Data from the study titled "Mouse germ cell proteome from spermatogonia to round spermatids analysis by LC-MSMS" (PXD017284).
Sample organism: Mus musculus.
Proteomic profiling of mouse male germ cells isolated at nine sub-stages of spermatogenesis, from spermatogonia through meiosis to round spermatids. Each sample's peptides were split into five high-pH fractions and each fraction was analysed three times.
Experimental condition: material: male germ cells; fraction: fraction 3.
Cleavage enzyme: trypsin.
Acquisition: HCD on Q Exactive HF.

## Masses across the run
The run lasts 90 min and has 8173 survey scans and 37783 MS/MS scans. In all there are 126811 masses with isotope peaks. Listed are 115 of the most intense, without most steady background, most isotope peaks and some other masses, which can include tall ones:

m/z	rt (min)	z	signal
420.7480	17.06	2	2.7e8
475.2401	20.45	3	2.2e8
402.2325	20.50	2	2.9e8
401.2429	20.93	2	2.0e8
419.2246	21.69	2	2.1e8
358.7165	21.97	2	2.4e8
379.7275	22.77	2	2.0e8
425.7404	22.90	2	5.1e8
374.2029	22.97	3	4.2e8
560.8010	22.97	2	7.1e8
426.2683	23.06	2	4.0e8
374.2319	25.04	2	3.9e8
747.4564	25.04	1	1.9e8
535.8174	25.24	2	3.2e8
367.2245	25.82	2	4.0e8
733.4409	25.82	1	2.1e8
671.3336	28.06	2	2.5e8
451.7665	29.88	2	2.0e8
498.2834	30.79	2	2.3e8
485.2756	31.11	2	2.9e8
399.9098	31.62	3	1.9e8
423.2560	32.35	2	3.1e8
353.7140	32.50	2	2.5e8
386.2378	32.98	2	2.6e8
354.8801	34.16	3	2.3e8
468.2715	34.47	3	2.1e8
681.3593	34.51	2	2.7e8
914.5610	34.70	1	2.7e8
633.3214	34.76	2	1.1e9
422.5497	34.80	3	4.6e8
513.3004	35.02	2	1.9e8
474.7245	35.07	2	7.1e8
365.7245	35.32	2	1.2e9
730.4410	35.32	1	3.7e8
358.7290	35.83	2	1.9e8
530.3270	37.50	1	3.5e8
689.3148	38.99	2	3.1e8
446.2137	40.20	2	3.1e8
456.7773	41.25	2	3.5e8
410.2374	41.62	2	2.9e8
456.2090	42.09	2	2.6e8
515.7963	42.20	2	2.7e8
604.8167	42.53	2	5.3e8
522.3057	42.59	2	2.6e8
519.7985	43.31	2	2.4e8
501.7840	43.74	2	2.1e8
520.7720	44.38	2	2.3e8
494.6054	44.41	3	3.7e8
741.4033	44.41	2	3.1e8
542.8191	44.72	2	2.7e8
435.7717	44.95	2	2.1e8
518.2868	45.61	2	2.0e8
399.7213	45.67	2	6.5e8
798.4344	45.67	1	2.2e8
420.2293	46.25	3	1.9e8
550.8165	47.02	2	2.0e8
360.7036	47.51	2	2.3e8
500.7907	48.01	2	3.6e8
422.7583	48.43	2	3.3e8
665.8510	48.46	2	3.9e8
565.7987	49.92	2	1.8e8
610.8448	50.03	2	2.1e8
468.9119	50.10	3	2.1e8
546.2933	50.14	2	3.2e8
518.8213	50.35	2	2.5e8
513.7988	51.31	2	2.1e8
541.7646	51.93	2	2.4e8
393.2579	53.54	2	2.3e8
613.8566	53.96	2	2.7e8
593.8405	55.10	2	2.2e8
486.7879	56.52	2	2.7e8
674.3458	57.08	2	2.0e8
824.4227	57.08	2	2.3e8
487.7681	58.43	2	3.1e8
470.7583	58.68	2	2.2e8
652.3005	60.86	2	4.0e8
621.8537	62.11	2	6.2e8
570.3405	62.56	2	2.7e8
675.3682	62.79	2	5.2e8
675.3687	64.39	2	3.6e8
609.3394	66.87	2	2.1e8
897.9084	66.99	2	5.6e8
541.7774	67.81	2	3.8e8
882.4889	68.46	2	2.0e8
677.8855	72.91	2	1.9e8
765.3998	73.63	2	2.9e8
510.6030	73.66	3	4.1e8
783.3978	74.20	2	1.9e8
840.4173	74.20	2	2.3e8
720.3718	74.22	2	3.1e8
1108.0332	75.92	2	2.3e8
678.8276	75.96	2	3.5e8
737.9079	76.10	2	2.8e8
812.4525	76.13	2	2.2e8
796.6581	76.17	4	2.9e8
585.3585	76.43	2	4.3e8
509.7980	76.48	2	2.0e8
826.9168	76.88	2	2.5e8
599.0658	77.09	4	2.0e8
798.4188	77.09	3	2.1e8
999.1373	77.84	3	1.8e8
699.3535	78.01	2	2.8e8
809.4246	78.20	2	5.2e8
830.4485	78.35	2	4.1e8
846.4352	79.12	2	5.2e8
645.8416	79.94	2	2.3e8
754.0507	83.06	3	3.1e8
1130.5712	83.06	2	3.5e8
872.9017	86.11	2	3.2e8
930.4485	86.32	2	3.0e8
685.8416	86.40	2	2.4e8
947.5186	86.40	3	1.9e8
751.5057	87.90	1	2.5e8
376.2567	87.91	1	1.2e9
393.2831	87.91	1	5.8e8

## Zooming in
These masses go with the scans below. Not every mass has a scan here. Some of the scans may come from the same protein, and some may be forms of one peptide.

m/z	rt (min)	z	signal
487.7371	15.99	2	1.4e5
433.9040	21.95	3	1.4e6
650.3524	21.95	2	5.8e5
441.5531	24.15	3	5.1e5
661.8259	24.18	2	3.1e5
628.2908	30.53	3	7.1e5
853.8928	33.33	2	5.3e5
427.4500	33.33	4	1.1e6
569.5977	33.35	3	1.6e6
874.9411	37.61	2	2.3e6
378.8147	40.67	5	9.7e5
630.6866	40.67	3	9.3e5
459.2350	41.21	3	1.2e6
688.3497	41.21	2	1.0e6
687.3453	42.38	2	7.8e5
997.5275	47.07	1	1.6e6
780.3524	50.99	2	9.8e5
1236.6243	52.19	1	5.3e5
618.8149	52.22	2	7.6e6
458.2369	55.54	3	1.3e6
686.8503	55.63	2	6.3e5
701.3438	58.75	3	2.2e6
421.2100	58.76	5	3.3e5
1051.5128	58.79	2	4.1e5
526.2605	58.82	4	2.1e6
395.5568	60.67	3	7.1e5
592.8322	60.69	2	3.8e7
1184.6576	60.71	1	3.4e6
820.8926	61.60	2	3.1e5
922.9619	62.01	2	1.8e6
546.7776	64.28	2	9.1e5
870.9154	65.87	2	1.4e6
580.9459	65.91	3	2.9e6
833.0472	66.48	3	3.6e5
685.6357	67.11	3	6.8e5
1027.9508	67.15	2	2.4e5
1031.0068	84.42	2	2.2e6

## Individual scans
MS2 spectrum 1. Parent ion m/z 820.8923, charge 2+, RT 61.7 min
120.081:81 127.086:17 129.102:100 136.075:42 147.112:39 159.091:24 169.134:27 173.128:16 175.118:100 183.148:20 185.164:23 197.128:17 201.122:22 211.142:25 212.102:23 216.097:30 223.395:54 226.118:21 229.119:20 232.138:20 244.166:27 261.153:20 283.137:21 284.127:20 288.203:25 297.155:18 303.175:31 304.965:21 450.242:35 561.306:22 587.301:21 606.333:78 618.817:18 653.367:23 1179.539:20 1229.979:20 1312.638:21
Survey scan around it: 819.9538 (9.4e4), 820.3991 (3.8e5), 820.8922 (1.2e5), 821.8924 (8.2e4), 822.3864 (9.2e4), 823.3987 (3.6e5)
ID: no confident match

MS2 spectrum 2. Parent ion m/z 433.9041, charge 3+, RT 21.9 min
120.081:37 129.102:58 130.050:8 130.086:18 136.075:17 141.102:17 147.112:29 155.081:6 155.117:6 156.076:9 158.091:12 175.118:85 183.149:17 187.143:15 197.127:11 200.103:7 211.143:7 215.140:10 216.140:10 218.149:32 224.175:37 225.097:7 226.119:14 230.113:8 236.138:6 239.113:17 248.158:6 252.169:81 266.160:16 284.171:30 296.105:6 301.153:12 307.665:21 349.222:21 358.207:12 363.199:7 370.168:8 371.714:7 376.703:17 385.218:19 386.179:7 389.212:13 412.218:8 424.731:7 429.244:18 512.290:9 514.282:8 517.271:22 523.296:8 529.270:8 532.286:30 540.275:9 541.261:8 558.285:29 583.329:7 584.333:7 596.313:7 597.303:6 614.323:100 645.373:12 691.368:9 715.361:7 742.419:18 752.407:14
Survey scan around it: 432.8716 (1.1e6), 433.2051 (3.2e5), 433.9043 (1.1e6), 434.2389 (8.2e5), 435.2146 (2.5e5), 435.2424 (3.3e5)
ID: KTQAEPLFTHK
ID confidence: 99%
Could also be: -
Assigned peaks: 120.081 = F immonium | 129.102 = y(1)-H2O | 130.086 = y(1)-NH3 | 147.112 = y(1) | 266.160 = y(2)-H2O | 284.171 = y(2) | 358.207 = b(3) | 363.199 = y(6)-NH3(2+) | 371.714 = y(6)(2+) | 385.218 = y(3) | 386.179 = internal FTH | 412.218 = b(4)-NH3 | 429.244 = b(4) | 532.286 = y(4) | 540.275 = b(5)-H2O | 541.261 = b(5)-NH3 | 558.285 = b(5) | 596.313 = internal PLFTH | 645.373 = y(5) | 742.419 = y(6)

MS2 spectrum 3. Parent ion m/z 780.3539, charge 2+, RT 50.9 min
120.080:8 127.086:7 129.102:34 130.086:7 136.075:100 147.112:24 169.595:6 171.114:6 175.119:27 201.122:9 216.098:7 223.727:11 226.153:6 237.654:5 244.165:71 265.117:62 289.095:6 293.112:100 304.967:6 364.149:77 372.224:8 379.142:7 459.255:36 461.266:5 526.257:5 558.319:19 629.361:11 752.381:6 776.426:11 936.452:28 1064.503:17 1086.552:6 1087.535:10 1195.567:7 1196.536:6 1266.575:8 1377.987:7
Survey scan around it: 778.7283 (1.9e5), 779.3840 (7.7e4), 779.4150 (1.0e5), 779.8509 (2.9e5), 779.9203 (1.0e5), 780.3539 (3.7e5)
ID: YEAMQC(+57.02)FAVSQPK with an M+1 precursor
ID confidence: 99%
Could also be: -
Assigned peaks: 120.080 = F immonium | 129.102 = y(1)-H2O | 130.086 = y(1)-NH3 | 136.075 = Y immonium | 147.112 = y(1) | 171.114 = internal AV | 216.098 = internal SQ | 226.153 = y(2)-H2O | 244.165 = y(2) | 265.117 = a(2) | 289.095 = internal QC(+57.02) | 293.112 = b(2) | 364.149 = b(3) | 372.224 = y(3) | 379.142 = internal C(+57.02)FA | 459.255 = y(4) | 558.319 = y(5) | 629.361 = y(6) | 776.426 = y(7) | 936.452 = y(8) | 1064.503 = y(9) | 1195.567 = y(10) | 1266.575 = y(11)

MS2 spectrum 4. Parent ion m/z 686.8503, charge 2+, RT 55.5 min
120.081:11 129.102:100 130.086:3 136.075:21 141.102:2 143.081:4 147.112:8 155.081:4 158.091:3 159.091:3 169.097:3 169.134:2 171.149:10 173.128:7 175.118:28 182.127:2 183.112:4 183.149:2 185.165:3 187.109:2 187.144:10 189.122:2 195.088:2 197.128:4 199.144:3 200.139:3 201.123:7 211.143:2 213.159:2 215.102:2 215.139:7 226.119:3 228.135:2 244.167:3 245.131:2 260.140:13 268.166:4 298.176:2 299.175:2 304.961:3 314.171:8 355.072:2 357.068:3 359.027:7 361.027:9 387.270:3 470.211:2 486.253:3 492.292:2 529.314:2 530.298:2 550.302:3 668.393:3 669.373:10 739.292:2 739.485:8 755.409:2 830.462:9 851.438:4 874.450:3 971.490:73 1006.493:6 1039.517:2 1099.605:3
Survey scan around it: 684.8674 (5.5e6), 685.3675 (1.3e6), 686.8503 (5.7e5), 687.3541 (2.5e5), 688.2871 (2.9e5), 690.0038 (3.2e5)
ID: AAMKPGWEDLVR
ID confidence: 95%
Could also be: -
Assigned peaks: 143.081 = b(2) | 158.091 = y(1)-NH3 | 159.091 = W immonium | 175.118 = y(1) | 387.270 = y(3) | 486.253 = y(8)(2+) | 550.302 = y(9)(2+) | 874.450 = y(7) | 971.490 = y(8) | 1099.605 = y(9)

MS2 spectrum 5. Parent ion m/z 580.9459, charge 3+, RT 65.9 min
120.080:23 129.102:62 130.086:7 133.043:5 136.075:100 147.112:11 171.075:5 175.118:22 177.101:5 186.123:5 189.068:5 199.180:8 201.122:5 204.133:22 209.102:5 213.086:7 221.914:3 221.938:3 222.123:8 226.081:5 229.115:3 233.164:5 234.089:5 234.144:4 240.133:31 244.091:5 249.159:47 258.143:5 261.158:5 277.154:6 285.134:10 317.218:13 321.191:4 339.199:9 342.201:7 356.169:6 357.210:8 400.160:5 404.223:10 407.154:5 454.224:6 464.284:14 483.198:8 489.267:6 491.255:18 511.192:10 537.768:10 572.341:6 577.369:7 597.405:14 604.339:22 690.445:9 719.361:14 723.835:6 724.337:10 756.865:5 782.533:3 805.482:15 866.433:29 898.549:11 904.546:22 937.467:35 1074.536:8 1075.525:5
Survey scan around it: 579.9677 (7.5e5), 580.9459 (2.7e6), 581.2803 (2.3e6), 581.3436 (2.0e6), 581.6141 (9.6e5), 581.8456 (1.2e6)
ID: LYQDFHAFDLSGATR
ID confidence: 99%
Could also be: -
Assigned peaks: 120.080 = F immonium | 136.075 = Y immonium | 175.118 = y(1) | 201.122 = internal LS | 209.102 = internal HA | 244.091 = internal QD | 249.159 = a(2) | 277.154 = b(2) | 285.134 = internal FH | 356.169 = internal FHA | 400.160 = internal DFH | 404.223 = y(4) | 407.154 = internal YQD | 491.255 = y(5) | 537.768 = y(10)(2+) | 604.339 = y(6) | 719.361 = y(7) | 723.835 = y(13)-H2O(2+) | 724.337 = b(13)-H2O(2+) | 866.433 = y(8) | 937.467 = y(9) | 1074.536 = y(10)
Likely also present: EKVDLLFLGK (2+, m/z 581.34): 147.112 = y(1) | 204.133 = y(2) | 258.143 = b(2) | 317.218 = y(3) | 357.210 = b(3) | 464.284 = y(4) | 577.369 = y(5) | 805.482 = y(7) | 904.546 = y(8)

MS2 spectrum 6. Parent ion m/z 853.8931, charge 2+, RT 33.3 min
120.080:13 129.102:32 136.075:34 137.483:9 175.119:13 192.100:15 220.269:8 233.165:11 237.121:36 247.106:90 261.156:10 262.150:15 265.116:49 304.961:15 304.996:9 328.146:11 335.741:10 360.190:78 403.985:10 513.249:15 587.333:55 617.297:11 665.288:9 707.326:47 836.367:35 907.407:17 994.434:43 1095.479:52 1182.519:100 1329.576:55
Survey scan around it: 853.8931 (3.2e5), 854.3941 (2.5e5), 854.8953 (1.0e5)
ID: YTLFSTSAEGHNHSR
ID confidence: 99%
Could also be: -
Assigned peaks: 120.080 = F immonium | 136.075 = Y immonium | 175.119 = y(1) | 233.165 = internal LF-CO | 237.121 = a(2) | 247.106 = b(2)-H2O | 261.156 = internal LF | 262.150 = y(2) | 265.116 = b(2) | 360.190 = b(3)-H2O | 513.249 = y(4) | 665.288 = y(12)(2+) | 707.326 = y(6) | 836.367 = y(7) | 907.407 = y(8) | 994.434 = y(9) | 1095.479 = y(10) | 1182.519 = y(11) | 1329.576 = y(12)

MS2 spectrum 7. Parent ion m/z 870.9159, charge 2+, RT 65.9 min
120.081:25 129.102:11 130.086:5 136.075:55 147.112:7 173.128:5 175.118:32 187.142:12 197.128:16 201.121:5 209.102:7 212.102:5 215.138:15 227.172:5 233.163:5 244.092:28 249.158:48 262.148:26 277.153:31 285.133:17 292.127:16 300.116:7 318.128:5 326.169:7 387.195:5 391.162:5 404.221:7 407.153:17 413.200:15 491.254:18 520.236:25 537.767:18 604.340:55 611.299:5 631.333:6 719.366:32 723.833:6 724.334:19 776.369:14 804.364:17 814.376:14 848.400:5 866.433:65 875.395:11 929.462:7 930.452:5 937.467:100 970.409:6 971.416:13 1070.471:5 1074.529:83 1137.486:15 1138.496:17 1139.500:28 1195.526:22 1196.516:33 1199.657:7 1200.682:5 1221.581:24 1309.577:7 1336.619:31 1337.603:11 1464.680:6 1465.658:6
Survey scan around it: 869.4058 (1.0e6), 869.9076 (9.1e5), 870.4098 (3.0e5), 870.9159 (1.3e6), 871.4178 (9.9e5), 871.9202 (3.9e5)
The same neutral mass as scan 5, at another charge and at about the same time. The peaks in common include that scan's y(4), y(5), y(6), y(7), y(8), y(9), y(10) and y(10)(2+).
ID: LYQDFHAFDLSGATR
ID confidence: 99%
Could also be: -
Assigned peaks: 120.081 = F immonium | 136.075 = Y immonium | 173.128 = internal LS-CO | 175.118 = y(1) | 201.121 = internal LS | 209.102 = internal HA | 244.092 = internal QD | 249.158 = a(2) | 277.153 = b(2) | 285.133 = internal FH | 292.127 = internal YQ | 387.195 = b(3)-H2O | 391.162 = internal QDF | 404.221 = y(4) | 407.153 = internal YQD | 491.254 = y(5) | 520.236 = b(4) | 537.767 = y(10)(2+) | 604.340 = y(6) | 611.299 = y(11)(2+) | 719.366 = y(7) | 723.833 = y(13)-H2O(2+) | 724.334 = b(13)-H2O(2+) | 776.369 = a(6) | 804.364 = b(6) | 814.376 = y(14)(2+) | 866.433 = y(8) | 875.395 = b(7) | 937.467 = y(9) | 1074.529 = y(10) | 1137.486 = b(9) | 1138.496 = b(9) 13C | 1221.581 = y(11) | 1336.619 = y(12) | 1337.603 = b(11) | 1464.680 = y(13) | 1465.658 = b(13)

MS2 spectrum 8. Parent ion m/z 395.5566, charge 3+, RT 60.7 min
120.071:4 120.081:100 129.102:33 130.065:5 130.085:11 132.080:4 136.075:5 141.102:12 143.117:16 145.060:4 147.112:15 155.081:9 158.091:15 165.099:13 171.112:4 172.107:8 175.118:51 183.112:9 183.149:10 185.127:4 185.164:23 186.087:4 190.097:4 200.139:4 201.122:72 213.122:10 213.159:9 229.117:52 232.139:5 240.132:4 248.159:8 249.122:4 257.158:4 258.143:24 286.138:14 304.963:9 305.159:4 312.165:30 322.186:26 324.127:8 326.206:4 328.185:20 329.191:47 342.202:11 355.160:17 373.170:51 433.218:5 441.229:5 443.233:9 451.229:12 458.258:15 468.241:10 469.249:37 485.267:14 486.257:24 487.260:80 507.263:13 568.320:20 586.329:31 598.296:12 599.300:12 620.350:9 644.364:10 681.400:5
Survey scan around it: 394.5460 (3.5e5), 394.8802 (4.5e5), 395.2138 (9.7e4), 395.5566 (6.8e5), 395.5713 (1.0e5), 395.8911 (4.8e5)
ID: SGIDILVGTPGR
ID confidence: 99%
Could also be: -
Assigned peaks: 143.117 = internal GI-CO | 145.060 = b(2) | 155.081 = internal PG | 158.091 = y(1)-NH3 | 165.099 = y(3)(2+) | 171.112 = internal GI | 175.118 = y(1) | 185.164 = internal LV-CO | 201.122 = internal ID-CO | 213.159 = internal LV | 229.117 = internal ID | 232.139 = y(2) | 240.132 = b(3)-H2O | 258.143 = b(3) | 286.138 = internal GID | 312.165 = y(3)-NH3 | 329.191 = y(3) | 342.202 = internal IDI | 355.160 = b(4)-H2O | 373.170 = b(4) | 458.258 = a(5) | 468.241 = b(5)-H2O | 469.249 = y(5)-H2O | 486.257 = b(5) | 487.260 = y(5) | 568.320 = y(6)-H2O | 586.329 = y(6) | 681.400 = y(7)-H2O

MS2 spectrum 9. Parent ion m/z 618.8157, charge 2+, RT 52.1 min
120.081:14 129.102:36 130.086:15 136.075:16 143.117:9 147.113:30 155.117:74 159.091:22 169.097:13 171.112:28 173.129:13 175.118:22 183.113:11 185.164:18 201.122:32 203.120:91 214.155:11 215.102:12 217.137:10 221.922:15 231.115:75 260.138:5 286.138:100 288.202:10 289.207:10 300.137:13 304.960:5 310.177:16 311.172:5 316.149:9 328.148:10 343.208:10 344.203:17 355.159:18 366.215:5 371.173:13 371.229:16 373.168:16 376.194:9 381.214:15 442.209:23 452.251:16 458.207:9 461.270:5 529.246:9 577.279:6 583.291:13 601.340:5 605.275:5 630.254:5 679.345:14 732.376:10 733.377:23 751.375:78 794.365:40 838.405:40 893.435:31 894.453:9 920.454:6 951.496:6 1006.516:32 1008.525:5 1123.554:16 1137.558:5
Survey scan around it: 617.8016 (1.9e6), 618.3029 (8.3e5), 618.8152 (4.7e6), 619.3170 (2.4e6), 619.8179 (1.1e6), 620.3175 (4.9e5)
ID: LGDLSPAMAAYK
ID confidence: 99%
Could also be: -
Assigned peaks: 129.102 = y(1)-H2O | 130.086 = y(1)-NH3 | 136.075 = Y immonium | 143.117 = a(2) | 147.113 = y(1) | 171.112 = b(2) | 286.138 = b(3) | 300.137 = internal PAM | 310.177 = y(2) | 316.149 = internal DLS | 371.173 = internal PAMA | 376.194 = y(7)(2+) | 381.214 = y(3) | 442.209 = internal PAMAA | 452.251 = y(4) | 583.291 = y(5) | 605.275 = internal PAMAAY | 751.375 = y(7) | 838.405 = y(8) | 951.496 = y(9) | 1123.554 = y(11)

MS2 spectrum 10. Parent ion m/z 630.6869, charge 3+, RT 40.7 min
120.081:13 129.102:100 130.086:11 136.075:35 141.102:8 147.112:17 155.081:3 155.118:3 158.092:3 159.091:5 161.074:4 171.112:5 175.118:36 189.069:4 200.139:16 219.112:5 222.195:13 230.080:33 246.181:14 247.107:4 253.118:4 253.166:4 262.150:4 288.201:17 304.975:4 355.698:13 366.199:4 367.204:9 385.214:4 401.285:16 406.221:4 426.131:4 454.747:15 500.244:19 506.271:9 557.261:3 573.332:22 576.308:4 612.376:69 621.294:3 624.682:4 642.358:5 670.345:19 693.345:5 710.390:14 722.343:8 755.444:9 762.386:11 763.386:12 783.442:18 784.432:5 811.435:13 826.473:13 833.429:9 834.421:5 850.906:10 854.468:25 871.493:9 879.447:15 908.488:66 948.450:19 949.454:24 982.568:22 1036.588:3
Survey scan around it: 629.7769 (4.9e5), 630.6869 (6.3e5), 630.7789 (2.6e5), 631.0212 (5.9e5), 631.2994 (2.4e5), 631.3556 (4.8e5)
ID: LRDN(+0.98)GLLAKPTHGDIIR
ID confidence: 98%
Could also be: -
Assigned peaks: 158.092 = y(1)-NH3 | 175.118 = y(1) | 253.166 = b(2)-NH3 | 288.201 = y(2) | 355.698 = y(6)(2+) | 367.204 = b(3)-H2O | 385.214 = b(3) | 401.285 = y(3) | 406.221 = y(7)(2+) | 454.747 = y(8)(2+) | 500.244 = b(4) | 557.261 = b(5) | 573.332 = y(5) | 621.294 = internal PTHGDI | 624.682 = precursor-H2O(3+) | 670.345 = b(6) | 710.390 = y(6) | 811.435 = y(7) | 826.473 = a(8) | 854.468 = b(8) | 908.488 = y(8) | 982.568 = b(9) | 1036.588 = y(9)

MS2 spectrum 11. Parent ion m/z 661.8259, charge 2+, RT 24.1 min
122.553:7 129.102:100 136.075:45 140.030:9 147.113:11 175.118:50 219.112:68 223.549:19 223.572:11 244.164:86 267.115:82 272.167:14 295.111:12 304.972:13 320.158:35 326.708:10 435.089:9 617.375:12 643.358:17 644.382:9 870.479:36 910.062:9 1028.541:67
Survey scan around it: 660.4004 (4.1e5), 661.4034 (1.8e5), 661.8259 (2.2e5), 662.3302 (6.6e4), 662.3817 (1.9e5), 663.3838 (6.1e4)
ID: YMGTGGIDQKPR
ID confidence: 90%
Could also be: -
Assigned peaks: 136.075 = Y immonium | 175.118 = y(1) | 267.115 = a(2) | 272.167 = y(2) | 295.111 = b(2) | 643.358 = y(5) | 870.479 = y(8) | 1028.541 = y(10)

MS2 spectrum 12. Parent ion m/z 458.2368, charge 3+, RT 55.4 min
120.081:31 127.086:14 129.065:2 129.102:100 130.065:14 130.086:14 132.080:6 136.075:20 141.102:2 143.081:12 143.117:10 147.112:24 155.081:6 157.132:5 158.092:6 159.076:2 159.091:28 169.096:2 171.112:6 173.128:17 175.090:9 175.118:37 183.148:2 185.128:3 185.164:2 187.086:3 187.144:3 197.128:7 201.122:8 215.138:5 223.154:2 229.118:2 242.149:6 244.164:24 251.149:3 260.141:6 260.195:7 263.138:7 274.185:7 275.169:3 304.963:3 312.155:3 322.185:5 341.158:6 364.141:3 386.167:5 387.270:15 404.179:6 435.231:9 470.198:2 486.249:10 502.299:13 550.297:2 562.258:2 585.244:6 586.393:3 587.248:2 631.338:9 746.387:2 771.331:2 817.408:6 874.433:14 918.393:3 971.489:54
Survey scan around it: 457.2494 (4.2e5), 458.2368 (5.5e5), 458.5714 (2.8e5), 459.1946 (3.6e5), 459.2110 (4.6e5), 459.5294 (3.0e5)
The same neutral mass as scan 4, in a different charge state and at about the same time. The peaks in common include that scan's b(2), y(1), y(3), y(7), y(8), y(8)(2+) and y(9)(2+).
ID: AAMKPGWEDLVR
ID confidence: 99%
Could also be: -
Assigned peaks: 143.081 = b(2) | 158.092 = y(1)-NH3 | 159.091 = W immonium | 175.118 = y(1) | 274.185 = y(2) | 341.158 = internal PGW | 387.270 = y(3) | 470.198 = internal PGWE | 486.249 = y(8)(2+) | 502.299 = y(4) | 550.297 = y(9)(2+) | 631.338 = y(5) | 817.408 = y(6) | 874.433 = y(7) | 971.489 = y(8)

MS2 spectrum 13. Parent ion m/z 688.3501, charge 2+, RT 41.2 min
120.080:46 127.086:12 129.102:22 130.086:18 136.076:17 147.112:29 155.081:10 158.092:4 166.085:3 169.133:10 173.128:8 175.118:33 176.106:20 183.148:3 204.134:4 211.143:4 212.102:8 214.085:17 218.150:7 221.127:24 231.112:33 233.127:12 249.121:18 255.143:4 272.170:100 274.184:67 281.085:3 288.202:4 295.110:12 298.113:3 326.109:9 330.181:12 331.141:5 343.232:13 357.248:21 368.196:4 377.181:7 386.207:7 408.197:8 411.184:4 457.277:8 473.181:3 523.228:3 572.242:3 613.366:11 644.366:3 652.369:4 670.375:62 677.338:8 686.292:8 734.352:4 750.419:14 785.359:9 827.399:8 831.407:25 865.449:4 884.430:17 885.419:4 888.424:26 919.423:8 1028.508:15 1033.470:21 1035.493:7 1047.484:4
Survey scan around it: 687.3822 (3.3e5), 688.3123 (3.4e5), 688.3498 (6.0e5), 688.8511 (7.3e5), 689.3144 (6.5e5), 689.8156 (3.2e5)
ID: FTVYDHGVNPVK
ID confidence: 99%
Could also be: -
Assigned peaks: 120.080 = F immonium | 129.102 = y(1)-H2O | 130.086 = y(1)-NH3 | 136.076 = Y immonium | 147.112 = y(1) | 221.127 = a(2) | 231.112 = b(2)-H2O | 249.121 = b(2) | 330.181 = b(3)-H2O | 343.232 = y(3) | 408.197 = internal HGVN | 457.277 = y(4) | 613.366 = y(6) | 750.419 = y(7) | 865.449 = y(8) | 919.423 = b(8) | 1028.508 = y(9) | 1033.470 = b(9)
Likely also present: GGGGNFGPGPGSNFR (2+, m/z 689.32): 175.118 = y(1) | 734.352 = y(7) | 831.407 = y(8) | 888.424 = y(9) | 1035.493 = y(10)

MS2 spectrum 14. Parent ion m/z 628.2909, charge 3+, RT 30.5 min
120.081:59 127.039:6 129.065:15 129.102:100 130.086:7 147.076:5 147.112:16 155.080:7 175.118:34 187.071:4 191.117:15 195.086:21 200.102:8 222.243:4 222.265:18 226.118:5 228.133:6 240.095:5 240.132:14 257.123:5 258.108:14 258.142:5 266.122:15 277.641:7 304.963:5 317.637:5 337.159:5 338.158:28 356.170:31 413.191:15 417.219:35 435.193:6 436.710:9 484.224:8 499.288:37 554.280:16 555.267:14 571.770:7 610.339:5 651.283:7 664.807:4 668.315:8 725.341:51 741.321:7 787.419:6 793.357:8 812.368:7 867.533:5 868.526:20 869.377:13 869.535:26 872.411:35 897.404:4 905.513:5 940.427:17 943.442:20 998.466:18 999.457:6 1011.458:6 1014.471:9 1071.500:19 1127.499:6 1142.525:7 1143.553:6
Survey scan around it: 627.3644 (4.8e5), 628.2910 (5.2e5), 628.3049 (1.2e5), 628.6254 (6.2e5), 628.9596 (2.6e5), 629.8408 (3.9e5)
ID: AFHGAAGEAGAAFGNHGANR
ID confidence: 99%
Could also be: -
Assigned peaks: 120.081 = F immonium | 129.065 = internal GA | 175.118 = y(1) | 187.071 = internal GE | 191.117 = a(2) | 195.086 = internal HG | 200.102 = internal GAA | 240.095 = internal AGE-H2O | 257.123 = internal GAAG | 258.108 = internal AGE | 266.122 = internal HGA | 277.641 = y(5)(2+) | 337.159 = internal HGAA | 338.158 = b(3)-H2O | 356.170 = b(3) | 413.191 = b(4) | 417.219 = y(4) | 435.193 = b(10)(2+) | 436.710 = y(8)(2+) | 484.224 = b(5) | 554.280 = y(5) | 555.267 = b(6) | 571.770 = y(12)(2+) | 651.283 = y(6)-NH3 | 664.807 = y(14)(2+) | 668.315 = y(6) | 725.341 = y(7) | 741.321 = b(8) | 812.368 = b(9) | 869.377 = b(10) | 872.411 = y(8) | 897.404 = y(19)-H2O(2+) | 940.427 = b(11) | 943.442 = y(9) | 1011.458 = b(12) | 1014.471 = y(10) | 1071.500 = y(11) | 1142.525 = y(12)

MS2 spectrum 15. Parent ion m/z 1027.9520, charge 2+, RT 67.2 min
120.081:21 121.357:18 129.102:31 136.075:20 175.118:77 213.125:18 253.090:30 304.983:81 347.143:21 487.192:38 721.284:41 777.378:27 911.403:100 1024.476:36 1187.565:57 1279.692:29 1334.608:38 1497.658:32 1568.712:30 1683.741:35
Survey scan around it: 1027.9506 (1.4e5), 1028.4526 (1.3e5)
ID: FSHDAYFYLGYQEQMR
ID confidence: 99%
Could also be: -
Assigned peaks: 120.081 = F immonium | 136.075 = Y immonium | 175.118 = y(1) | 253.090 = internal HD | 487.192 = b(4) | 721.284 = b(6) | 911.403 = y(7) | 1024.476 = y(8) | 1187.565 = y(9) | 1334.608 = y(10) | 1497.658 = y(11) | 1568.712 = y(12) | 1683.741 = y(13)

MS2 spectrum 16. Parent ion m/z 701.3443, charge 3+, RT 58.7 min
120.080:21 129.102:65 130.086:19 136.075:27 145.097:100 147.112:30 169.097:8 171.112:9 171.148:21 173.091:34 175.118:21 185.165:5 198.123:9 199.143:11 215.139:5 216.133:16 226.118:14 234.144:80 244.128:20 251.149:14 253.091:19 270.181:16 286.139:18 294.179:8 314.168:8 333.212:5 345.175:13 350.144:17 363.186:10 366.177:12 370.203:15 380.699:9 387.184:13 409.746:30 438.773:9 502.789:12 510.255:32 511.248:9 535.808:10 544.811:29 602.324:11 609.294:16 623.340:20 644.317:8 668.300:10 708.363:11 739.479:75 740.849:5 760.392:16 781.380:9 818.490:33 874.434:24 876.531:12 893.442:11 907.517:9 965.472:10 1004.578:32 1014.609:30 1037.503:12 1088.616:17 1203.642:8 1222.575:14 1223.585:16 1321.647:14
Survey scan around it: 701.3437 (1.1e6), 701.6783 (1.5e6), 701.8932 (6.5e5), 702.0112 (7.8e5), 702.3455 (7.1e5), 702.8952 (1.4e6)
ID: TAN(+0.98)KDHLVNAYNHLFESK
ID confidence: 90%
Could also be: -
Assigned peaks: 120.080 = F immonium | 129.102 = y(1)-H2O | 130.086 = y(1)-NH3 | 136.075 = Y immonium | 145.097 = a(2) | 147.112 = y(1) | 173.091 = b(2) | 216.133 = y(2)-H2O | 234.144 = y(2) | 244.128 = internal N(+0.98)K | 251.149 = internal HL | 253.091 = internal DH | 345.175 = y(3)-H2O | 363.186 = y(3) | 366.177 = internal DHL | 380.699 = y(6)(2+) | 510.255 = y(4) | 623.340 = y(5) | 668.300 = b(6) | 760.392 = y(6) | 781.380 = b(7) | 874.434 = y(7) | 965.472 = y(16)(2+) | 1037.503 = y(8) | 1222.575 = y(10) | 1223.585 = y(10) 13C | 1321.647 = y(11)

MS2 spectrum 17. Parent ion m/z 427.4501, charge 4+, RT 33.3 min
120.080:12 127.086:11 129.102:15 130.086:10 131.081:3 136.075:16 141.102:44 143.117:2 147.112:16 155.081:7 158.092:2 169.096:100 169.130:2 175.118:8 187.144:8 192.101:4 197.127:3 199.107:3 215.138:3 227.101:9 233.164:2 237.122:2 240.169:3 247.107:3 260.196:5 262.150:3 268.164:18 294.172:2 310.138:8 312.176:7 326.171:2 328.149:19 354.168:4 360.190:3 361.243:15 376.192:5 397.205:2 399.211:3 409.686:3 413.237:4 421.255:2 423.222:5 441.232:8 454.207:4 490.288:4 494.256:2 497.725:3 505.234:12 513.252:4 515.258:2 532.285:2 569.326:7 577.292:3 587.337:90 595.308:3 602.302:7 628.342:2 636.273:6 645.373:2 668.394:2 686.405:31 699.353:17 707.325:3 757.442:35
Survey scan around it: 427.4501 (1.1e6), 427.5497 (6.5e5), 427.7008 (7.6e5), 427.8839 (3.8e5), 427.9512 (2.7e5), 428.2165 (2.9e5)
Same neutral mass as scan 6, at another charge and at about the same time. Shared peaks include that scan's y(1), y(2), y(4) and y(6).
ID: YTLFSTSAEGHNHSR
ID confidence: 90%
Could also be: -
Assigned peaks: 120.080 = F immonium | 136.075 = Y immonium | 158.092 = y(1)-NH3 | 175.118 = y(1) | 237.122 = a(2) | 247.107 = b(2)-H2O | 262.150 = y(2) | 354.168 = y(6)(2+) | 360.190 = b(3)-H2O | 399.211 = y(3) | 409.686 = y(7)-H2O(2+) | 454.207 = y(8)(2+) | 497.725 = y(9)(2+) | 513.252 = y(4) | 707.325 = y(6)

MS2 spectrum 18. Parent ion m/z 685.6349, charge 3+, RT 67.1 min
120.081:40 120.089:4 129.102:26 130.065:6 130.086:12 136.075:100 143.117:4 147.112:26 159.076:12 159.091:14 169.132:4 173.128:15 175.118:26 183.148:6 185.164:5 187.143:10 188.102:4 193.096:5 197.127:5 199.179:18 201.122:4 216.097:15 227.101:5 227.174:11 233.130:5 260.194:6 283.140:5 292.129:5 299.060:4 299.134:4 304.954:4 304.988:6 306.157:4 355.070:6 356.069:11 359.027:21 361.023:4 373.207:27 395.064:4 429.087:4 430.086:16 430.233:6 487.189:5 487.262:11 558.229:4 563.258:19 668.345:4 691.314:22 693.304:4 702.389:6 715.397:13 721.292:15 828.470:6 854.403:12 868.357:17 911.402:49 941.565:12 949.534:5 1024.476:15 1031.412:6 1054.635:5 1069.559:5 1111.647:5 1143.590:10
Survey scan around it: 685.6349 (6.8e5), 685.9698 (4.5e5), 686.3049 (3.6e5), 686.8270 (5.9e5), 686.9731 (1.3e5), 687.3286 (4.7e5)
The same neutral mass as scan 15, in a different charge state and at about the same time. Recurring here: scan 15's b(4), b(6), y(1), y(7) and y(8).
ID: FSHDAYFYLGYQEQMR
ID confidence: 99%
Could also be: -
Assigned peaks: 120.081 = F immonium | 136.075 = Y immonium | 175.118 = y(1) | 292.129 = internal YQ | 306.157 = y(2) | 487.189 = b(4) | 558.229 = b(5) | 563.258 = y(4) | 691.314 = y(5) | 721.292 = b(6) | 868.357 = b(7) | 911.402 = y(7) | 1024.476 = y(8) | 1031.412 = b(8)

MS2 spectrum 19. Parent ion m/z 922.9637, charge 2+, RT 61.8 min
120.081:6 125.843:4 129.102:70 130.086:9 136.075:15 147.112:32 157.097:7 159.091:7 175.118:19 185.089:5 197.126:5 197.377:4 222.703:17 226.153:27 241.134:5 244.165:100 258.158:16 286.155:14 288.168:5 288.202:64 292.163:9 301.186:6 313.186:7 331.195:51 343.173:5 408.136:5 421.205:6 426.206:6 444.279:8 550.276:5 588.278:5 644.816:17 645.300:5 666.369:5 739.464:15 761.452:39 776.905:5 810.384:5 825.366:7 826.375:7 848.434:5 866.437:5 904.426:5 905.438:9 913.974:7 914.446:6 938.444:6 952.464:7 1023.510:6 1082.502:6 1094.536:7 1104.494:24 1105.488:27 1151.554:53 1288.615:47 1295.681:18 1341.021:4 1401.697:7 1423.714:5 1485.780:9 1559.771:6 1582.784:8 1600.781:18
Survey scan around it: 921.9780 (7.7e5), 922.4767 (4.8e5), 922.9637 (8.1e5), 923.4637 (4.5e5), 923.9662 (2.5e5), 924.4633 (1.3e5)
ID: WVGTIHGAAGTVYEDLR
ID confidence: 99%
Could also be: -
Assigned peaks: 136.075 = Y immonium | 159.091 = W immonium | 175.118 = y(1) | 258.158 = a(2) | 286.155 = b(2) | 288.202 = y(2) | 343.173 = b(3) | 408.136 = internal YED | 421.205 = internal GTVY | 426.206 = b(4)-H2O | 644.816 = y(12)(2+) | 913.974 = precursor-H2O(2+) | 914.446 = precursor-NH3(2+) | 952.464 = y(8) | 1023.510 = y(9) | 1094.536 = y(10) | 1151.554 = y(11) | 1288.615 = y(12) | 1401.697 = y(13) | 1559.771 = y(15)

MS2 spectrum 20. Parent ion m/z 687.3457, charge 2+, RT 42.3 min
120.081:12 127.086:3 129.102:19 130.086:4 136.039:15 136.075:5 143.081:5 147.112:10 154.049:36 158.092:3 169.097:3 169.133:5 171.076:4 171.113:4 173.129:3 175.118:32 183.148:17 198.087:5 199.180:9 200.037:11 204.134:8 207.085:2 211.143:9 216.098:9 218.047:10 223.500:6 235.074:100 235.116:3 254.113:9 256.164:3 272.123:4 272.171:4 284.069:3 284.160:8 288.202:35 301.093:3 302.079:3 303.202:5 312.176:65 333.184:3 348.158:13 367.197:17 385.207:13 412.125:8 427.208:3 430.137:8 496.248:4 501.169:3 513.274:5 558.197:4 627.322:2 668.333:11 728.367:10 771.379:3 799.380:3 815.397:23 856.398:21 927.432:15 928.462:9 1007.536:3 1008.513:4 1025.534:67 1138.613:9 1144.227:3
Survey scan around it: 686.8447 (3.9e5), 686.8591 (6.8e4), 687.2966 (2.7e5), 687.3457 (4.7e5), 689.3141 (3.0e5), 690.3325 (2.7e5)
ID: SM(+15.99)LPLSTSLDHR with an M+1 precursor
ID confidence: 99%
Could also be: -
Assigned peaks: 158.092 = y(1)-NH3 | 171.076 = b(2)-CH4SO | 175.118 = y(1) | 183.148 = internal LP-CO | 211.143 = internal LP | 235.074 = b(2) | 284.160 = b(3)-CH4SO | 312.176 = y(2) | 348.158 = b(3) | 427.208 = y(3) | 513.274 = y(9)(2+) | 627.322 = y(5) | 728.367 = y(6) | 815.397 = y(7) | 1007.536 = y(9)-H2O | 1008.513 = y(9)-NH3 | 1025.534 = y(9) | 1138.613 = y(10)

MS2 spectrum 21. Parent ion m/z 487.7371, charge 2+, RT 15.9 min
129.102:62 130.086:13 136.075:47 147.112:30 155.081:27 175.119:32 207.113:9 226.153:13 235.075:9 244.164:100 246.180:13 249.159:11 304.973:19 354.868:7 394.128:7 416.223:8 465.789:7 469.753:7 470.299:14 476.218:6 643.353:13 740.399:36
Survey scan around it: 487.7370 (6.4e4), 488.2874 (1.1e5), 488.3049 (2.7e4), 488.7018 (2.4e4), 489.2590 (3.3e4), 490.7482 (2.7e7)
ID: M(+15.99)SPGVAGSPR
ID confidence: 90%
Could also be: -
Assigned peaks: 175.119 = y(1) | 235.075 = b(2) | 416.223 = y(4) | 643.353 = y(7) | 740.399 = y(8)

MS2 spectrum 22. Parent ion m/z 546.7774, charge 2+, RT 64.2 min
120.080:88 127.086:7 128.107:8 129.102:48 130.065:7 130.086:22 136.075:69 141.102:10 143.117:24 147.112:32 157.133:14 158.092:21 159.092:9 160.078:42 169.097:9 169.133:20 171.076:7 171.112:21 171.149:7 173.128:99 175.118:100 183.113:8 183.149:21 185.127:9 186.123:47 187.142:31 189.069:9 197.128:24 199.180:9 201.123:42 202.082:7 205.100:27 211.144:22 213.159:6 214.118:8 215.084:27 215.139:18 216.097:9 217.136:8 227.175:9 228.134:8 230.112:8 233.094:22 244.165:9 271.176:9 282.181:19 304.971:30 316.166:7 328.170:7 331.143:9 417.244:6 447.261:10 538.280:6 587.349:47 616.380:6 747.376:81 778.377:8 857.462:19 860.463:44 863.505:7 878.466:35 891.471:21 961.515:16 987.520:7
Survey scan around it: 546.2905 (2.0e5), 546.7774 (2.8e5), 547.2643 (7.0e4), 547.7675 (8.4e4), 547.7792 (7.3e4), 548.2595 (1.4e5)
ID: MTIC(+57.02)GILER
ID confidence: 99%
Could also be: -
Assigned peaks: 158.092 = y(1)-NH3 | 175.118 = y(1) | 205.100 = a(2) | 215.084 = b(2)-H2O | 233.094 = b(2) | 328.170 = b(3)-H2O | 331.143 = internal IC(+57.02)G | 417.244 = y(3) | 587.349 = y(5) | 747.376 = y(6) | 860.463 = y(7) | 961.515 = y(8)

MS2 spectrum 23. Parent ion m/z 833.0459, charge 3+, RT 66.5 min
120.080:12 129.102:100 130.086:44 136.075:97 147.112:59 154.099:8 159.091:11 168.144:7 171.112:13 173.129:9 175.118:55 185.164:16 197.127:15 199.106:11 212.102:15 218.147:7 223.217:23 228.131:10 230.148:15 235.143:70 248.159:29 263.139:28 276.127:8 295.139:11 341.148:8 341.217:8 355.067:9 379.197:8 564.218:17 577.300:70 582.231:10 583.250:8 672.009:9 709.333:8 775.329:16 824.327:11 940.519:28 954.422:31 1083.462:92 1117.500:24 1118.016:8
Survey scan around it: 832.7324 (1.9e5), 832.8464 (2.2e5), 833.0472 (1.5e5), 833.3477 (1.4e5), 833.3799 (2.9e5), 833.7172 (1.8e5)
ID: unknown

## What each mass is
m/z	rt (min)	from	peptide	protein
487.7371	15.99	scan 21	M(+15.99)SPGVAGSPR	Ncoa2
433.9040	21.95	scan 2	KTQAEPLFTHK	Wdr73
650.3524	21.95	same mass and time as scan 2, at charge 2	KTQAEPLFTHK	Wdr73
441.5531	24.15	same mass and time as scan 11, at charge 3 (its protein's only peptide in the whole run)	YMGTGGIDQKPR	Cemip2 (rests on one peptide)
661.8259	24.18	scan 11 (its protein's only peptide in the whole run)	YMGTGGIDQKPR	Cemip2 (rests on one peptide)
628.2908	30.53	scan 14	AFHGAAGEAGAAFGNHGANR	Nrk
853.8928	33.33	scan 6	YTLFSTSAEGHNHSR	Gemin5
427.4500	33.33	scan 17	YTLFSTSAEGHNHSR	Gemin5
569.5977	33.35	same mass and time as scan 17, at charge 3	YTLFSTSAEGHNHSR	Gemin5
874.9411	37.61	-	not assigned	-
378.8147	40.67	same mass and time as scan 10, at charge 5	LRDN(+0.98)GLLAKPTHGDIIR	Oat
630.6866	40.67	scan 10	LRDN(+0.98)GLLAKPTHGDIIR	Oat
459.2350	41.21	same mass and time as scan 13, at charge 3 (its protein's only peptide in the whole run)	FTVYDHGVNPVK	Tulp3 (rests on one peptide)
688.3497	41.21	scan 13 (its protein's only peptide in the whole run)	FTVYDHGVNPVK	Tulp3 (rests on one peptide)
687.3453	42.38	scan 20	SM(+15.99)LPLSTSLDHR with an M+1 precursor	Gemin5
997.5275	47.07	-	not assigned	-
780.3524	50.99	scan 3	YEAMQC(+57.02)FAVSQPK with an M+1 precursor	Ncoa2
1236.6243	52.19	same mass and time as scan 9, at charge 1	LGDLSPAMAAYK	Gemin5
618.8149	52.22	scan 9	LGDLSPAMAAYK	Gemin5
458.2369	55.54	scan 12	AAMKPGWEDLVR	Ncoa2
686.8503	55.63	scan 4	AAMKPGWEDLVR	Ncoa2
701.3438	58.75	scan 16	TAN(+0.98)KDHLVNAYNHLFESK	Fkbp3
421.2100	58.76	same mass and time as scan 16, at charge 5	TAN(+0.98)KDHLVNAYNHLFESK	Fkbp3
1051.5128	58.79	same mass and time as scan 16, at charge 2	TAN(+0.98)KDHLVNAYNHLFESK	Fkbp3
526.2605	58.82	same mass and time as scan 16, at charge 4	TAN(+0.98)KDHLVNAYNHLFESK	Fkbp3
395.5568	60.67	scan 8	SGIDILVGTPGR	Ddx21
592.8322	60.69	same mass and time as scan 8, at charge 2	SGIDILVGTPGR	Ddx21
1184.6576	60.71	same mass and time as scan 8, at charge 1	SGIDILVGTPGR	Ddx21
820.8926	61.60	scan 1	not assigned	-
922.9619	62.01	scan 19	WVGTIHGAAGTVYEDLR	Ube2c
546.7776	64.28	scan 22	MTIC(+57.02)GILER	Prune1
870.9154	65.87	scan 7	LYQDFHAFDLSGATR	Wdr73
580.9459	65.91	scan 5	LYQDFHAFDLSGATR	Wdr73
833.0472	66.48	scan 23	not assigned	-
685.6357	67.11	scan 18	FSHDAYFYLGYQEQMR	Ttc38
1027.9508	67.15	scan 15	FSHDAYFYLGYQEQMR	Ttc38
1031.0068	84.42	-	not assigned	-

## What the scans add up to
- Scans 2, 5 and 7: 2 peptides of Integrator complex assembly factor WDR73 (Wdr73, Q9CWR1). These scans cover residues 14-28 and 312-322 of its 371 residues.
- Scans 3, 4, 12 and 21: 3 peptides of Nuclear receptor coactivator 2 (Ncoa2, Q61026). These scans cover residues 224-236, 290-301 and 492-501 of its 1462 residues.
- Scans 6, 9, 17 and 20: 3 peptides of Gem-associated protein 5 (Gemin5, Q8BX17). These scans cover residues 321-335, 845-856 and 1262-1273 of its 1502 residues.